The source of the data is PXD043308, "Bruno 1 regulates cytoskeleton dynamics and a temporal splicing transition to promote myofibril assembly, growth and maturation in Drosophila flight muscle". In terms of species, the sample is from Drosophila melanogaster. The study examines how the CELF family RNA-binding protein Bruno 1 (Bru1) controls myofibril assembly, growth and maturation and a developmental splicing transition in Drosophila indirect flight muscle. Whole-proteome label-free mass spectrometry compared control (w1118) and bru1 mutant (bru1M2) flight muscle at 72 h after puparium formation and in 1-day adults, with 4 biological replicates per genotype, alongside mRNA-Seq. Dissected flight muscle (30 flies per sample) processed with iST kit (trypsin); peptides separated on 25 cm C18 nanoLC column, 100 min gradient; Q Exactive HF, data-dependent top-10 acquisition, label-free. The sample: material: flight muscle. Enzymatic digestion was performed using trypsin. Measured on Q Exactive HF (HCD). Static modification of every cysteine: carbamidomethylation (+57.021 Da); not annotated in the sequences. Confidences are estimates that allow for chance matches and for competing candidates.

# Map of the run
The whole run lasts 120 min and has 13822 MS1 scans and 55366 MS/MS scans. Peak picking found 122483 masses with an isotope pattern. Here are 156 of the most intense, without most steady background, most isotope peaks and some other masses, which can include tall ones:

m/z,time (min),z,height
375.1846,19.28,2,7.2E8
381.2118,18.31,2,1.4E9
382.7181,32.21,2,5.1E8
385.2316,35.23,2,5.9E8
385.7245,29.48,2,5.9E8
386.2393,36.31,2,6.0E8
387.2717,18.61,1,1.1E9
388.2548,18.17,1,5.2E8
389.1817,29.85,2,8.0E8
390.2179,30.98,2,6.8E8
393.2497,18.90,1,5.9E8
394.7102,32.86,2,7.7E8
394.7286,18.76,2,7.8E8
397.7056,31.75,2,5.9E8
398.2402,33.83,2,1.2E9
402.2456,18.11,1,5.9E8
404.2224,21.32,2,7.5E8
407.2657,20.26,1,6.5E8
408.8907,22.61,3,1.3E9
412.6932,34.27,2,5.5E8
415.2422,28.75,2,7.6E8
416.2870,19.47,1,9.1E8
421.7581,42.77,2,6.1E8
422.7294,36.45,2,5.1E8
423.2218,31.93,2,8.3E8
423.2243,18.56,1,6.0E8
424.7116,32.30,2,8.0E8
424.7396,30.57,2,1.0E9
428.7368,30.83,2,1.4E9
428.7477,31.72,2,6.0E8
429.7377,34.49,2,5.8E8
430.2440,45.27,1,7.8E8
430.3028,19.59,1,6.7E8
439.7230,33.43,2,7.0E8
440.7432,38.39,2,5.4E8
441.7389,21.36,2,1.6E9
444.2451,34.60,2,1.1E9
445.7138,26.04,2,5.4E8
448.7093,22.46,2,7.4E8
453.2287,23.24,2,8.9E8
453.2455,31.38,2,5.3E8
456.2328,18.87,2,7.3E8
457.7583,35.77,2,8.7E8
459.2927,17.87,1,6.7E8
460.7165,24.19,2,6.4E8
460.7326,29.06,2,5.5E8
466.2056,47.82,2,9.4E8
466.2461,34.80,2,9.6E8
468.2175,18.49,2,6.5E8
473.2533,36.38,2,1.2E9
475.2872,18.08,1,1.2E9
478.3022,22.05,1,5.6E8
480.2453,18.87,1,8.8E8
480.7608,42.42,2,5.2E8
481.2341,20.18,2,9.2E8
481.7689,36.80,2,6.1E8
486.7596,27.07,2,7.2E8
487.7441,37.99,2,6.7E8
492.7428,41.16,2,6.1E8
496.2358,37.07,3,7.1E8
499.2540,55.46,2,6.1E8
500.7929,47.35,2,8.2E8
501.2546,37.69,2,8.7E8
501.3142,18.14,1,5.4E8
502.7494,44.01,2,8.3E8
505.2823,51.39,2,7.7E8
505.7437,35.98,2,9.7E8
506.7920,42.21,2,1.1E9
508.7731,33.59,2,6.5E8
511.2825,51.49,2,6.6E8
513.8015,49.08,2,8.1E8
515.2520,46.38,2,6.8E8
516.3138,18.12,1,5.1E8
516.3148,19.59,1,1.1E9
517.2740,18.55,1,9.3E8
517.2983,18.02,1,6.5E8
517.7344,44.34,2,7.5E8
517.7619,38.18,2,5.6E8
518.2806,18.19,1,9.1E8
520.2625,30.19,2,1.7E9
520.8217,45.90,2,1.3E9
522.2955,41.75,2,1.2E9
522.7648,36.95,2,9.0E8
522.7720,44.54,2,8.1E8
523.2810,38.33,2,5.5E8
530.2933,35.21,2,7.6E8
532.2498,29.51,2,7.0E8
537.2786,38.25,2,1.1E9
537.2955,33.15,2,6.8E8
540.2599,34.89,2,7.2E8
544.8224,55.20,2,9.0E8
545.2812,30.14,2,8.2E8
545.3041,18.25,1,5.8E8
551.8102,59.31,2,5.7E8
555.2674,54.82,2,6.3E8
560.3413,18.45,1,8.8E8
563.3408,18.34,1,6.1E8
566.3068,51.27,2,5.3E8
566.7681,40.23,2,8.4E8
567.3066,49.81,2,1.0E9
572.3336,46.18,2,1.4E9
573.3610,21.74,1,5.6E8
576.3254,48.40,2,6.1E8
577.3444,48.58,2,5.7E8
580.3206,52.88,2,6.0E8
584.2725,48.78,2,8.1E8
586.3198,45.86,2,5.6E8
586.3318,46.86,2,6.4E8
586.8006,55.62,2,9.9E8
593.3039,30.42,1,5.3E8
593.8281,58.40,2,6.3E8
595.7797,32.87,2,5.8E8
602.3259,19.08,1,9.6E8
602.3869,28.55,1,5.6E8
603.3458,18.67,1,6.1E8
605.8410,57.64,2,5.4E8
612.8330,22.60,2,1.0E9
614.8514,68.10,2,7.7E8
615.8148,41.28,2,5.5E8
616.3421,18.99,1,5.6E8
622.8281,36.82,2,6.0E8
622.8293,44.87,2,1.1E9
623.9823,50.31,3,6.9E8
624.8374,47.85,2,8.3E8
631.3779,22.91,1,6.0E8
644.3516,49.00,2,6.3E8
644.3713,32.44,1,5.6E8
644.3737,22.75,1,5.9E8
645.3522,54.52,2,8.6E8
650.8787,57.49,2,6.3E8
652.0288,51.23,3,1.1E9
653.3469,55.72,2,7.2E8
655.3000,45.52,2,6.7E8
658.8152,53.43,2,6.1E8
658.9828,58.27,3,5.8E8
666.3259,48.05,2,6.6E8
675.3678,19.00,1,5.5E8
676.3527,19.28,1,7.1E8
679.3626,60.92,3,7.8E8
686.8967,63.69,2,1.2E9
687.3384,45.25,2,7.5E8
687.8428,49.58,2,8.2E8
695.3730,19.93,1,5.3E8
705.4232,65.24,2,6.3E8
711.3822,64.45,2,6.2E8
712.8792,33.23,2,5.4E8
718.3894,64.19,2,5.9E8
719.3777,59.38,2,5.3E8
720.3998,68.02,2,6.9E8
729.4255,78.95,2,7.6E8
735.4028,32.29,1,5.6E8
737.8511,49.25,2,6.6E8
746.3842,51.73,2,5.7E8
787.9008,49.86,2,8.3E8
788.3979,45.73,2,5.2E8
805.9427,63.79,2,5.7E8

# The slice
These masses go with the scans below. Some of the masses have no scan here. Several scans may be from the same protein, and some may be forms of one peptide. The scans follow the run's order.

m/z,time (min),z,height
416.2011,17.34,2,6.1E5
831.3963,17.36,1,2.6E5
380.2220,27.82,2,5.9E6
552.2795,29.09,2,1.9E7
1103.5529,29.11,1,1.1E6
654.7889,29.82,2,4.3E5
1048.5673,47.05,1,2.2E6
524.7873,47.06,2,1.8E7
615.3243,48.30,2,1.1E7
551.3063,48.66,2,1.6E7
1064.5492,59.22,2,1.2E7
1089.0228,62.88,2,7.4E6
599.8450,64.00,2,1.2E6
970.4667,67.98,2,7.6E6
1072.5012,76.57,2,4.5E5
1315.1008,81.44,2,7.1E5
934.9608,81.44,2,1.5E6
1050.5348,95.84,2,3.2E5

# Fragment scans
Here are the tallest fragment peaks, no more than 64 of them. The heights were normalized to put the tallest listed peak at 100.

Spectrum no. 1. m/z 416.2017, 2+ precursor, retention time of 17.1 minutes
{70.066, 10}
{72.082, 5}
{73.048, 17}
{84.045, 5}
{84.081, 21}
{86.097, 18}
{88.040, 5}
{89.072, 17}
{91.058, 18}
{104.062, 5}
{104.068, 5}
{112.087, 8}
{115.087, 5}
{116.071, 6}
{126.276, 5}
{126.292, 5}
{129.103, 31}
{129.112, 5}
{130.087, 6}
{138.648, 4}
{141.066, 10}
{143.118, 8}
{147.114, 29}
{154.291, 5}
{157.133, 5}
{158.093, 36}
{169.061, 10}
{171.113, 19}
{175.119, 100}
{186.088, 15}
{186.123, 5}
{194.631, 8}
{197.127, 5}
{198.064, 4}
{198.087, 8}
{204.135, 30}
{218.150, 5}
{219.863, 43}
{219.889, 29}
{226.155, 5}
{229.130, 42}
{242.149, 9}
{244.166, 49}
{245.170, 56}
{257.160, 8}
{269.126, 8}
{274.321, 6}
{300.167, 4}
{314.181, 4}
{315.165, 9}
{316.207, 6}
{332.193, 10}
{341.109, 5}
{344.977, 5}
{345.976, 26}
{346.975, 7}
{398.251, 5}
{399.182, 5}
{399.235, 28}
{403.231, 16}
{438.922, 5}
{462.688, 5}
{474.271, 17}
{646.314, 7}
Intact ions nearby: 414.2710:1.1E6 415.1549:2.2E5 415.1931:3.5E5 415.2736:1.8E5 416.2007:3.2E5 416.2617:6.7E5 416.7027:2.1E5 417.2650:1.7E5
Sequences that fit:
#1 ANGDAAQGK, 0.99
Annotation:
m/z 147.114: y1
m/z 204.135: y2
m/z 332.193: y3
m/z 403.231: y4
m/z 474.271: y5
m/z 646.314: y7
m/z 186.088: b2
m/z 129.103: y1-H2O
m/z 130.087: y1-NH3
m/z 186.123: y2-H2O
m/z 314.181: y3-H2O
m/z 315.165: y3-NH3
m/z 169.061: b2-NH3
m/z 341.109: b4-NH3
m/z 158.093: a2
m/z 84.045: imm(Q-NH3)
m/z 84.081: imm(K-NH3)
m/z 88.040: imm(D)

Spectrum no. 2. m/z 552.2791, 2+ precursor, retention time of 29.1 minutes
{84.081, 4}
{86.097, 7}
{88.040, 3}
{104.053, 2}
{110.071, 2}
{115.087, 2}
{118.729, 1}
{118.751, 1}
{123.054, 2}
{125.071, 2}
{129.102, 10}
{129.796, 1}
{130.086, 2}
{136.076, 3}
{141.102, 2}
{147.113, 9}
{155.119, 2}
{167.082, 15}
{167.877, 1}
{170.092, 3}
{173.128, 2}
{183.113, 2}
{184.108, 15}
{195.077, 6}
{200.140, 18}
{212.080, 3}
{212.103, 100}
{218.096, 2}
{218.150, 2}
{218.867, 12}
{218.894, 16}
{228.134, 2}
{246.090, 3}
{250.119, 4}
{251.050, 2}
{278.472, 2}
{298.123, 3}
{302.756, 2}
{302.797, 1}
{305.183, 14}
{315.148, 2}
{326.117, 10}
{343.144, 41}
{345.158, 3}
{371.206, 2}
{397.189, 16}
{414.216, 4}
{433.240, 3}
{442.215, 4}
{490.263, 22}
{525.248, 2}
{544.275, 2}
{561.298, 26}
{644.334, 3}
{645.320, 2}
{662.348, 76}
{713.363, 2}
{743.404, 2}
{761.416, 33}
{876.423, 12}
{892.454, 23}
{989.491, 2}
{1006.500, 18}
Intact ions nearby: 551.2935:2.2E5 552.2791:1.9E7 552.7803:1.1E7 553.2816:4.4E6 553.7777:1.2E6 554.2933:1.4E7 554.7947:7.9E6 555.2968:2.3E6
Sequences that fit:
#1 PNMVTAGQSAK, 0.99
Annotation:
m/z 147.113: y1
m/z 218.150: y2
m/z 305.183: y3
m/z 433.240: y4
m/z 490.263: y5
m/z 561.298: y6
m/z 662.348: y7
m/z 761.416: y8
m/z 892.454: y9
m/z 1006.500: y10
m/z 212.103: b2
m/z 343.144: b3
m/z 442.215: b4
m/z 129.102: y1-H2O
m/z 130.086: y1-NH3
m/z 200.140: y2-H2O
m/z 544.275: y6-NH3
m/z 644.334: y7-H2O
m/z 645.320: y7-NH3
m/z 743.404: y8-H2O
m/z 195.077: b2-NH3
m/z 326.117: b3-NH3
m/z 525.248: b5-H2O
m/z 184.108: a2
m/z 315.148: a3
m/z 414.216: a4
m/z 218.096: internal NM-CO
m/z 246.090: internal NM
m/z 345.158: internal NMV
m/z 84.081: imm(K-NH3)
m/z 104.053: imm(M)

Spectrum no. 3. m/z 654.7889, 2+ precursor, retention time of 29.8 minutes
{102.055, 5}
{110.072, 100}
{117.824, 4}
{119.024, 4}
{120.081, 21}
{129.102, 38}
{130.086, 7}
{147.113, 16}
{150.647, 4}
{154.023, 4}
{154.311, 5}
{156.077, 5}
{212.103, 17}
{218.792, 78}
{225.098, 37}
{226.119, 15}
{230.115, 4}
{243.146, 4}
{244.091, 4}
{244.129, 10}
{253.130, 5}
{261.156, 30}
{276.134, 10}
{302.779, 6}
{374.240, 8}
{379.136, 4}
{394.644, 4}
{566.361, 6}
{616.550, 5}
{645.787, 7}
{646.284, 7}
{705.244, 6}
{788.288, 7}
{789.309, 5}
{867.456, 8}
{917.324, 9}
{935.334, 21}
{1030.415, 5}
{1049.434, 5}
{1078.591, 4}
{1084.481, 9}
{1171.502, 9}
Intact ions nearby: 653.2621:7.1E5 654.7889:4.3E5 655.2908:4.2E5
Sequences that fit:
#1 HSSDDYTEINK, 0.99
Annotation:
m/z 147.113: y1
m/z 261.156: y2
m/z 374.240: y3
m/z 1084.481: y9
m/z 1171.502: y10
m/z 225.098: b2
m/z 705.244: b6
m/z 935.334: b8
m/z 129.102: y1-H2O
m/z 130.086: y1-NH3
m/z 243.146: y2-H2O
m/z 244.129: y2-NH3
m/z 788.288: b7-H2O
m/z 394.644: b7-H2O 2+
m/z 917.324: b8-H2O
m/z 1030.415: b9-H2O
m/z 645.787: precursor-H2O 2+
m/z 646.284: precursor-NH3 2+
m/z 102.055: imm(E)
m/z 110.072: imm(H)

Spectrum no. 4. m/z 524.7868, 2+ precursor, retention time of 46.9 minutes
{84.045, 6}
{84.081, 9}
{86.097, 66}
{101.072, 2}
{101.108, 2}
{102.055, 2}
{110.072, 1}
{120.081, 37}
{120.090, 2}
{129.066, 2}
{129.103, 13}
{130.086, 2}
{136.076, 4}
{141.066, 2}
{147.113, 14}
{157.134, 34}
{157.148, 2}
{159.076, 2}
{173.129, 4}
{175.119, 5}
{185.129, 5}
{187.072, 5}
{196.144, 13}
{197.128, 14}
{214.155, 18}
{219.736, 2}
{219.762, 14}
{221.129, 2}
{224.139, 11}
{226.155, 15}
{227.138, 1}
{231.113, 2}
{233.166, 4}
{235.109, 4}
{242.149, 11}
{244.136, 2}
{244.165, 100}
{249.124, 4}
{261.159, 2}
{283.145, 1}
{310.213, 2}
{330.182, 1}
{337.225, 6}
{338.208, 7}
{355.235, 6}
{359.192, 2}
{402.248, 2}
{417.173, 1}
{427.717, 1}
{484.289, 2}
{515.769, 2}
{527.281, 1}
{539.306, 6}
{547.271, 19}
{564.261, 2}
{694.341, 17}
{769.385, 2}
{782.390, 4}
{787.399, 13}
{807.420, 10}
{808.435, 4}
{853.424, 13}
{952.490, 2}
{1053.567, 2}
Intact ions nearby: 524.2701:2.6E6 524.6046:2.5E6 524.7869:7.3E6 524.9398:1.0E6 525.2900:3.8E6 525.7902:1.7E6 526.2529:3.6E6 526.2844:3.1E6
Sequences that fit:
#1 QLLFSTDPK, 0.99
Annotation:
m/z 147.113: y1
m/z 244.165: y2
m/z 359.192: y3
m/z 547.271: y5
m/z 694.341: y6
m/z 807.420: y7
m/z 242.149: b2
m/z 355.235: b3
m/z 129.103: y1-H2O
m/z 130.086: y1-NH3
m/z 226.155: y2-H2O
m/z 227.138: y2-NH3
m/z 224.139: b2-H2O
m/z 337.225: b3-H2O
m/z 338.208: b3-NH3
m/z 484.289: b4-H2O
m/z 787.399: b7-H2O
m/z 101.072: a1
m/z 214.155: a2
m/z 233.166: internal LF-CO
m/z 235.109: internal FS
m/z 261.159: internal LF
m/z 84.045: imm(Q-NH3)
m/z 84.081: imm(K-NH3)
m/z 86.097: imm(L/I)
m/z 101.108: imm(K)
m/z 120.081: imm(F)
Probable co-eluting peptide: AIGEFTVANEHLNR/3 at m/z 524.27, with y1 175.119, b2 185.129, y3 402.248, y4 539.306, y6 782.390, y7 853.424, y8 952.490

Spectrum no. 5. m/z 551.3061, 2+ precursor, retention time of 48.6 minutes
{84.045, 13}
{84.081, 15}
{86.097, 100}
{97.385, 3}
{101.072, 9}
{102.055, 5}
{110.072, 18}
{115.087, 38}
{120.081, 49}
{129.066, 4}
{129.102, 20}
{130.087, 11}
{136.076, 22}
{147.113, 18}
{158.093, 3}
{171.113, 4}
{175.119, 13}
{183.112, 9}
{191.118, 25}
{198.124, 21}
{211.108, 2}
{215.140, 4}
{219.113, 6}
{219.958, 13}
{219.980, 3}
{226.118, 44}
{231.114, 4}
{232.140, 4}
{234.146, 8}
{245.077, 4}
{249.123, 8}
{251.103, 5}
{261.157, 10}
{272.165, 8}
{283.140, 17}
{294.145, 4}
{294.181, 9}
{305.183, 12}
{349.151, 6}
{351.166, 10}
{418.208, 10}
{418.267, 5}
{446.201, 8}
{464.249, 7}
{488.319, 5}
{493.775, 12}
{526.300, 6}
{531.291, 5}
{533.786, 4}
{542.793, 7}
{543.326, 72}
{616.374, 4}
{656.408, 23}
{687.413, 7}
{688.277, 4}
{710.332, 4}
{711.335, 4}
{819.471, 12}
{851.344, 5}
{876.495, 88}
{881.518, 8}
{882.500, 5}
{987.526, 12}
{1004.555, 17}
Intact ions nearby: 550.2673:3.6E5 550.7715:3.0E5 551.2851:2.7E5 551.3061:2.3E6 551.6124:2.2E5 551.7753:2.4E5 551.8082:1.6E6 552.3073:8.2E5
Sequences that fit:
#1 PQGYLPTLGR, 0.99
Annotation:
m/z 175.119: y1
m/z 232.140: y2
m/z 543.326: y5
m/z 272.165: y5 2+
m/z 656.408: y6
m/z 819.471: y7
m/z 876.495: y8
m/z 1004.555: y9
m/z 226.118: b2
m/z 283.140: b3
m/z 446.201: b4
m/z 158.093: y1-NH3
m/z 526.300: y5-NH3
m/z 987.526: y9-NH3
m/z 493.775: y9-H2O 2+
m/z 198.124: a2
m/z 418.208: a4
m/z 542.793: precursor-NH3 2+
m/z 171.113: internal LG
m/z 215.140: internal TL
m/z 349.151: internal QGY
m/z 84.045: imm(Q-NH3)
m/z 86.097: imm(L/I)
m/z 101.072: imm(Q)
m/z 136.076: imm(Y)

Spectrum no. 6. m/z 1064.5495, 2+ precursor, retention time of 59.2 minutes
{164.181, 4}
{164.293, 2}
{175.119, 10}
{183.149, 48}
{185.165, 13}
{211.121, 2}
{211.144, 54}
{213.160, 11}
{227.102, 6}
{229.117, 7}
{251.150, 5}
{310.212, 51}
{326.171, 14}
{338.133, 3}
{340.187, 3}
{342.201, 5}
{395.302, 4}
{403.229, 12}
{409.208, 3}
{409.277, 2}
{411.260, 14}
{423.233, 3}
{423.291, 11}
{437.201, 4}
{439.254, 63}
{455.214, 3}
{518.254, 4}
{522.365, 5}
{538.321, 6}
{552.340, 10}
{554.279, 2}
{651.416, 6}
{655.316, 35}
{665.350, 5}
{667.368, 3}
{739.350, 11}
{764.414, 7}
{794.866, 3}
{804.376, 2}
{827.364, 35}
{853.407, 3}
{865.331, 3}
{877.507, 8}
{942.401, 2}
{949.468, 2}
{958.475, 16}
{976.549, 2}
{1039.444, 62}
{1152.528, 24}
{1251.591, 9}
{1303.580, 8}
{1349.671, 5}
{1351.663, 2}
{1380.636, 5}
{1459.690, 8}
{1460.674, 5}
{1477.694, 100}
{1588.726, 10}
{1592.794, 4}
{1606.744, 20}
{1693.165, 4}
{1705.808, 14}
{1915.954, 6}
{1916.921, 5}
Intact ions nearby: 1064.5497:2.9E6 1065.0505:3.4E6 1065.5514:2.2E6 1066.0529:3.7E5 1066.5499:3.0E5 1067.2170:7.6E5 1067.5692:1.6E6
Sequences that fit:
#1 IVPIVEPEVLPDGDHDLDR, 0.99
Annotation:
m/z 175.119: y1
m/z 403.229: y3
m/z 518.254: y4
m/z 655.316: y5
m/z 827.364: y7
m/z 942.401: y8
m/z 1039.444: y9
m/z 1152.528: y10
m/z 1251.591: y11
m/z 1380.636: y12
m/z 1477.694: y13
m/z 739.350: y13 2+
m/z 1606.744: y14
m/z 1705.808: y15
m/z 853.407: y15 2+
m/z 1915.954: y17
m/z 958.475: y17 2+
m/z 213.160: b2
m/z 310.212: b3
m/z 423.291: b4
m/z 522.365: b5
m/z 651.416: b6
m/z 877.507: b8
m/z 1459.690: y13-H2O
m/z 1460.674: y13-NH3
m/z 1588.726: y14-H2O
m/z 794.866: y14-H2O 2+
m/z 949.468: y17-H2O 2+
m/z 185.165: a2
m/z 395.302: a4
m/z 183.149: internal PI-CO
m/z 211.144: internal PI
m/z 227.102: internal EP
m/z 229.117: internal VE
m/z 326.171: internal VEP
m/z 342.201: internal IVE
m/z 439.254: internal PIVE
m/z 455.214: internal VEPE
m/z 665.350: internal PIVEPE

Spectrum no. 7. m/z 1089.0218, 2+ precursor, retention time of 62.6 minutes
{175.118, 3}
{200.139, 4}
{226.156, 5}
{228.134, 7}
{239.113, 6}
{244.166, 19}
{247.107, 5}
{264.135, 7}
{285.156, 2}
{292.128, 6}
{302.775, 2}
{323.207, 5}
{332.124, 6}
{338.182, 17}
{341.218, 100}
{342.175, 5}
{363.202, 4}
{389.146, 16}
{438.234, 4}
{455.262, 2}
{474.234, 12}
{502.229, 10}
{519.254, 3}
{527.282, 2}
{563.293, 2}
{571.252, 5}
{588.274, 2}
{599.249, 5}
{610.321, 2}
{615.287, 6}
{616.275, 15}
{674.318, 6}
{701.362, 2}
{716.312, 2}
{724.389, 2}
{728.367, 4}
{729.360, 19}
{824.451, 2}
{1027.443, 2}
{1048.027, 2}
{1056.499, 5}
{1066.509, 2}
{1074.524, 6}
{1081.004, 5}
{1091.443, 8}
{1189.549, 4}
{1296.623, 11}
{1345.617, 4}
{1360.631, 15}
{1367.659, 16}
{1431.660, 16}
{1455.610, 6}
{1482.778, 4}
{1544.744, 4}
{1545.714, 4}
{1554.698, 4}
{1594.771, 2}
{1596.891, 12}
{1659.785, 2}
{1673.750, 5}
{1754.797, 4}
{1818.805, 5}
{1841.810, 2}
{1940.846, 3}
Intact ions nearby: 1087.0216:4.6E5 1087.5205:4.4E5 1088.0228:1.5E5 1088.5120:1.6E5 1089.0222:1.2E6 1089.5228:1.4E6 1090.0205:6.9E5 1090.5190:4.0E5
Sequences that fit:
#1 QYGGLNIAGNDWTIM(+15.99)ADPPK, 0.99
Annotation:
m/z 244.166: y2
m/z 341.218: y3
m/z 527.282: y5
m/z 674.318: y6
m/z 1074.524: y9
m/z 1189.549: y10
m/z 1360.631: y12
m/z 1431.660: y13
m/z 1544.744: y14
m/z 292.128: b2
m/z 519.254: b5
m/z 226.156: y2-H2O
m/z 323.207: y3-H2O
m/z 438.234: y4-H2O
m/z 610.321: y6-CH4SO
m/z 824.451: y8-CH4SO
m/z 1296.623: y12-CH4SO
m/z 1367.659: y13-CH4SO
m/z 332.124: b3-NH3
m/z 389.146: b4-NH3
m/z 502.229: b5-NH3
m/z 615.287: b6-H2O
m/z 616.275: b6-NH3
m/z 728.367: b7-H2O
m/z 729.360: b7-NH3
m/z 1818.805: b17-H2O
m/z 264.135: a2
m/z 200.139: internal LN-CO
m/z 228.134: internal LN
m/z 285.156: internal GLN
m/z 342.175: internal GGLN

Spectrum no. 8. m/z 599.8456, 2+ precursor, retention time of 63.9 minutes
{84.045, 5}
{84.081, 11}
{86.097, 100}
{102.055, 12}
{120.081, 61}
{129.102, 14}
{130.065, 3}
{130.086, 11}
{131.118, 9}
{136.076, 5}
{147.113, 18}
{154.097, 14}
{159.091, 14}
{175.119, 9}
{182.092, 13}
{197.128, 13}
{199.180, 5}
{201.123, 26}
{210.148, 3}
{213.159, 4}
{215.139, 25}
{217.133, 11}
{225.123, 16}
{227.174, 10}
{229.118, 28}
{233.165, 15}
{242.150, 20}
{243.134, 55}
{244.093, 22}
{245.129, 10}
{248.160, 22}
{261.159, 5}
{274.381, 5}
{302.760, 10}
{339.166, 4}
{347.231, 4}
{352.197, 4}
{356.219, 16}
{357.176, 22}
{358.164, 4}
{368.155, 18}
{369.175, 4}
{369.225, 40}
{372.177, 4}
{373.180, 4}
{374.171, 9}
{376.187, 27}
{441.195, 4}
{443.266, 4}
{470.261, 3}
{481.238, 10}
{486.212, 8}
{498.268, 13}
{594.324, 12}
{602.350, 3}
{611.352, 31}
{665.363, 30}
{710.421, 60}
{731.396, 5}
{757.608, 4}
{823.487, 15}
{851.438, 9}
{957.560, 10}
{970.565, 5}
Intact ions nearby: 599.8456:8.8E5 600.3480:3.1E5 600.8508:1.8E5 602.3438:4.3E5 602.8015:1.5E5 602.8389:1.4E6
Sequences that fit:
#1 LDFIVIEPPR, 0.99
Annotation:
m/z 175.119: y1
m/z 369.225: y3
m/z 498.268: y4
m/z 611.352: y5
m/z 710.421: y6
m/z 970.565: y8
m/z 229.118: b2
m/z 376.187: b3
m/z 352.197: y3-NH3
m/z 481.238: y4-NH3
m/z 594.324: y5-NH3
m/z 201.123: a2
m/z 213.159: internal IV
m/z 215.139: internal IE-CO
m/z 225.123: internal IE-H2O
m/z 233.165: internal FI-CO
m/z 243.134: internal IE
m/z 261.159: internal FI
m/z 84.045: imm(E-H2O)
m/z 86.097: imm(L/I)
m/z 102.055: imm(E)
m/z 120.081: imm(F)

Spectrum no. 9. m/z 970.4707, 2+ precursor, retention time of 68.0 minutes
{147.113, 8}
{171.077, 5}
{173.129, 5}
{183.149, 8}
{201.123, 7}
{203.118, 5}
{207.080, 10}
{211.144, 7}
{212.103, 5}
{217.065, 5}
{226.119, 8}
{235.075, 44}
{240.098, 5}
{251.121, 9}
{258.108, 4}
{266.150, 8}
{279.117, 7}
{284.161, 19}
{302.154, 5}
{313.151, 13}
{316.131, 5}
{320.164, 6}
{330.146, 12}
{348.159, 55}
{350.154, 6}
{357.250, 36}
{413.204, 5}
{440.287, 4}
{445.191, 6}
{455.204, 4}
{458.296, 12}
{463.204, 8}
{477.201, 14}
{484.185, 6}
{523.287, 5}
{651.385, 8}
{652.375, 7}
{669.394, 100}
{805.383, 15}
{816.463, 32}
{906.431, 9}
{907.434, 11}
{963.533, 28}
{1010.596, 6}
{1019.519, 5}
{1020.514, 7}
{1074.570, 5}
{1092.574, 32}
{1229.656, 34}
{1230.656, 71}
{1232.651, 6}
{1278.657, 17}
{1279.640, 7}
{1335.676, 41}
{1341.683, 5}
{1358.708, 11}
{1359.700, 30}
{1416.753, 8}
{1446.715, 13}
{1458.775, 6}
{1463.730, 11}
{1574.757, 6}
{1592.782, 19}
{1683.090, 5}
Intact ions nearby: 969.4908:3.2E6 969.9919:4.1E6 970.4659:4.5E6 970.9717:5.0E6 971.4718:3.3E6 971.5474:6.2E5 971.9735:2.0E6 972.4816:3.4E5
Sequences that fit:
#1 M(+15.99)SIEQGWEFFPNTPIK, 0.99
Annotation:
m/z 147.113: y1
m/z 357.250: y3
m/z 458.296: y4
m/z 669.394: y6
m/z 816.463: y7
m/z 963.533: y8
m/z 1092.574: y9
m/z 1278.657: y10
m/z 1335.676: y11
m/z 1463.730: y12
m/z 1592.782: y13
m/z 235.075: b2
m/z 348.159: b3
m/z 477.201: b4
m/z 440.287: y4-H2O
m/z 651.385: y6-H2O
m/z 1074.570: y9-H2O
m/z 1446.715: y12-NH3
m/z 1574.757: y13-H2O
m/z 171.077: b2-CH4SO
m/z 217.065: b2-H2O
m/z 284.161: b3-CH4SO
m/z 330.146: b3-H2O
m/z 413.204: b4-CH4SO
m/z 207.080: a2
m/z 320.164: a3
m/z 173.129: internal SI-CO
m/z 183.149: internal PI-CO
m/z 201.123: internal SI
m/z 211.144: internal PI
m/z 212.103: internal PN
m/z 240.098: internal EQ-H2O
m/z 258.108: internal EQ
m/z 313.151: internal PNT
m/z 316.131: internal WE
m/z 523.287: internal PNTPI
Probable co-eluting peptide: FMTTVEPLLTPEEFQR/2 at m/z 969.49, with b2 279.117, y6 805.383, y7 906.431, y8 1019.519, y10 1229.656

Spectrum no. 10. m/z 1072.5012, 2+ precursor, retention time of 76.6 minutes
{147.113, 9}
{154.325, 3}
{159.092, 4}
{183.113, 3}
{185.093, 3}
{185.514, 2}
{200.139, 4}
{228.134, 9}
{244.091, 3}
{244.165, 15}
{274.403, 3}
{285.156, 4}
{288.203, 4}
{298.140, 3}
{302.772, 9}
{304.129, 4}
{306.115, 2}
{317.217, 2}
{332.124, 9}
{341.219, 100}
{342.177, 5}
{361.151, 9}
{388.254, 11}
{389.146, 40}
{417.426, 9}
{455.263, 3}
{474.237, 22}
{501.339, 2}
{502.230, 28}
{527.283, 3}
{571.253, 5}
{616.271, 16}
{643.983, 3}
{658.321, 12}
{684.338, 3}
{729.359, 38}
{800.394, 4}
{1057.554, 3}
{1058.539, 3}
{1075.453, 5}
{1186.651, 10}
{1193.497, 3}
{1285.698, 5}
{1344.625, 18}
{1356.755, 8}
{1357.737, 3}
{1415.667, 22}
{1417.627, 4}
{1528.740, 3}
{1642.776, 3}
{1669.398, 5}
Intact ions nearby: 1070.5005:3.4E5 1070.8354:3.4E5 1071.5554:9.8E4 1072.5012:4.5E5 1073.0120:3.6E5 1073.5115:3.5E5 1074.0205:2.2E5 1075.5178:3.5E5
Against scan 7, this peptide measures about 33.04 Da lighter. Recurring here: scan 7's y2, y3 and y5.
Sequences that fit:
#1 (-17.03)-QYGGLNIAGNDWTIMADPPK, 0.90
Annotation:
m/z 147.113: y1
m/z 244.165: y2
m/z 341.219: y3
m/z 527.283: y5
m/z 658.321: y6
m/z 1058.539: y9
m/z 1344.625: y12
m/z 1415.667: y13
m/z 1528.740: y14
m/z 1642.776: y15
m/z 332.124: b3
m/z 389.146: b4
m/z 502.230: b5
m/z 616.271: b6
m/z 729.359: b7
m/z 800.394: b8
m/z 304.129: a3
m/z 361.151: a4
m/z 474.237: a5
m/z 200.139: internal LN-CO
m/z 228.134: internal LN
m/z 285.156: internal GLN
m/z 342.177: internal GGLN
m/z 159.092: imm(W)

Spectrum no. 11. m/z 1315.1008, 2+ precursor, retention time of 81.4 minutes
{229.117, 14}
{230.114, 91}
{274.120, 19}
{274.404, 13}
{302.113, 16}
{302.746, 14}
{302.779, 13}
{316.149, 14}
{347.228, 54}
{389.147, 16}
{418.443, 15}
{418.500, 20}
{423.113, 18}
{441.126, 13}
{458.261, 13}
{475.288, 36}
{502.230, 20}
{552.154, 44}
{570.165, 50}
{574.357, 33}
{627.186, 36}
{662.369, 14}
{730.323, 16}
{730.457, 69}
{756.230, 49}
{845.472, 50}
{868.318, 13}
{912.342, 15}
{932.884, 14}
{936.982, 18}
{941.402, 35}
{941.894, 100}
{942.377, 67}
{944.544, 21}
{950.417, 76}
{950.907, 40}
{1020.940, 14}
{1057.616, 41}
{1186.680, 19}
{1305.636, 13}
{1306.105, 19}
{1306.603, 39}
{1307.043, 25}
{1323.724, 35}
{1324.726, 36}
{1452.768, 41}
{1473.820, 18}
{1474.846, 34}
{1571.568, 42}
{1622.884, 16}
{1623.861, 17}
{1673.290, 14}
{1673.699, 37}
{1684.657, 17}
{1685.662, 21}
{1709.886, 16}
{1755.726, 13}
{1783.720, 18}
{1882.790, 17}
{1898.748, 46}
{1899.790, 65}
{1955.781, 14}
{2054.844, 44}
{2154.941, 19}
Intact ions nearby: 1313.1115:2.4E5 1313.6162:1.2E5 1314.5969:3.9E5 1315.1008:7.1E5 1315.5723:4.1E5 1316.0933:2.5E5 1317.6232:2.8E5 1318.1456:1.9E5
Sequences that fit: no peptide assigned

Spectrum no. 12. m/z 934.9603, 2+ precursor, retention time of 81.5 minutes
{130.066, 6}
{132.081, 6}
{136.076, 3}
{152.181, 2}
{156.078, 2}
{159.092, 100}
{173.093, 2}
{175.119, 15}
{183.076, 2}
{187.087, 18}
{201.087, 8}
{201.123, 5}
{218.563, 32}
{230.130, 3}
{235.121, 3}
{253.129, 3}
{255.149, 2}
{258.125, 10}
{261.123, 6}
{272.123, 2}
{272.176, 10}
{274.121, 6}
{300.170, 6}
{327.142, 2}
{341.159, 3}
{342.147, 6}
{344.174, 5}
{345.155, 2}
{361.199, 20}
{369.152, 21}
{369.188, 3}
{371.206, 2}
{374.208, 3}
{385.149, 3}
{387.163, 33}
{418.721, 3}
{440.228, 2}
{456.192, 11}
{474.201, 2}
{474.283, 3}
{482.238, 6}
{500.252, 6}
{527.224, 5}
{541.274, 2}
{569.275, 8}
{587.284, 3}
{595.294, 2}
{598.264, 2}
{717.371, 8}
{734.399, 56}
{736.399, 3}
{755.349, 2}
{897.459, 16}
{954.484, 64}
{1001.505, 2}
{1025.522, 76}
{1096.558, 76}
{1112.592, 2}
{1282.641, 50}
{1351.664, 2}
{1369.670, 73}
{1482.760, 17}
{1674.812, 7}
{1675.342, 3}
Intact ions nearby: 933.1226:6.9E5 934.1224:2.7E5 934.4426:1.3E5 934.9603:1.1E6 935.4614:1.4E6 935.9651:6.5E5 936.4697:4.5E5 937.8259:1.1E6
Sequences that fit:
#1 EAWLSWAAGYPYIWR, 0.99
Annotation:
m/z 175.119: y1
m/z 361.199: y2
m/z 474.283: y3
m/z 734.399: y5
m/z 897.459: y6
m/z 954.484: y7
m/z 1025.522: y8
m/z 1096.558: y9
m/z 1282.641: y10
m/z 1369.670: y11
m/z 1482.760: y12
m/z 201.087: b2
m/z 387.163: b3
m/z 500.252: b4
m/z 587.284: b5
m/z 344.174: y2-NH3
m/z 717.371: y5-NH3
m/z 1351.664: y11-H2O
m/z 183.076: b2-H2O
m/z 369.152: b3-H2O
m/z 482.238: b4-H2O
m/z 569.275: b5-H2O
m/z 755.349: b6-H2O
m/z 173.093: a2
m/z 201.123: internal LS
m/z 230.130: internal AW-CO
m/z 258.125: internal AW
m/z 261.123: internal YP
m/z 272.176: internal WL-CO
m/z 274.121: internal SW
m/z 300.170: internal WL
m/z 345.155: internal SWA
m/z 371.206: internal AWL
m/z 374.208: internal PYI
m/z 136.076: imm(Y)
m/z 159.092: imm(W)

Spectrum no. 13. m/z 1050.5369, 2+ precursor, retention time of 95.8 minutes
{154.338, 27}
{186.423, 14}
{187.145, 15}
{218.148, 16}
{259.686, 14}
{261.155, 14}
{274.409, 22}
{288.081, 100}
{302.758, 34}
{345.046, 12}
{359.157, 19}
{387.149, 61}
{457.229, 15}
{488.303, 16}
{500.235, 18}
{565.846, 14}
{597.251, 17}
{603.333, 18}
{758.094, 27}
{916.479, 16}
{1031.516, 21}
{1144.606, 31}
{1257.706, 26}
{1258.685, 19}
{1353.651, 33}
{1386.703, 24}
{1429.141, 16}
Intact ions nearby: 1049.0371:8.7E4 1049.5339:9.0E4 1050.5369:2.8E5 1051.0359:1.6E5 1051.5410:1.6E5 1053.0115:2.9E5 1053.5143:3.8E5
Sequences that fit:
#1 DGDVLDVELIDDVVDEVIK, 0.90
Annotation:
m/z 488.303: y4
m/z 603.333: y5
m/z 1031.516: y9
m/z 1144.606: y10
m/z 1257.706: y11
m/z 288.081: b3
m/z 387.149: b4
m/z 500.235: b5
m/z 597.251: b6-H2O
m/z 359.157: a4
m/z 457.229: internal LDVE

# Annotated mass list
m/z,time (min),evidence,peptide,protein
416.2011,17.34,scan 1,ANGDAAQGK,Ald1
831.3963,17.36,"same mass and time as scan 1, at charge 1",ANGDAAQGK,Ald1
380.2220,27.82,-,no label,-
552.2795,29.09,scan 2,PNMVTAGQSAK,Ald1
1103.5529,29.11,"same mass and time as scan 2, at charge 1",PNMVTAGQSAK,Ald1
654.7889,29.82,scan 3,HSSDDYTEINK,Spn
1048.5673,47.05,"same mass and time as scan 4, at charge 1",QLLFSTDPK,Ald1
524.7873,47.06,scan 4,QLLFSTDPK,Ald1
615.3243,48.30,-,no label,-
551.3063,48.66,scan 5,PQGYLPTLGR,ND-B14.7
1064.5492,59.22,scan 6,IVPIVEPEVLPDGDHDLDR,Ald1
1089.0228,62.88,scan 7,QYGGLNIAGNDWTIM(+15.99)ADPPK,ND-B14.7
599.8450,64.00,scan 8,LDFIVIEPPR,Pmi
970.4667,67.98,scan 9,M(+15.99)SIEQGWEFFPNTPIK,ND-B14.7
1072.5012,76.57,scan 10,(-17.03)-QYGGLNIAGNDWTIMADPPK,ND-B14.7
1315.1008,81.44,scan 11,no label,-
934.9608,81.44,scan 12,EAWLSWAAGYPYIWR,GH17623p (Q7K332)
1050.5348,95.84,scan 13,DGDVLDVELIDDVVDEVIK,Spn

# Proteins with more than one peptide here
- Scans 1, 2, 4 and 6: 4 peptides of Fructose-bisphosphate aldolase (Ald1, P07764). These scans cover residues 61-69, 183-201, 231-241 and 333-341 of its 361 residues.
- Scans 3 and 13: 2 peptides of Neurabin-1 (Spn, M9NFI9). These scans cover residues 812-830 and 1934-1944 of its 2148 residues.
- Scans 5, 7, 9 and 10: 3 peptides of NADH dehydrogenase [ubiquinone] 1 alpha subcomplex subunit 11 (ND-B14.7, Q7JYH3). These scans cover residues 46-55 and 126-161 of its 170 residues.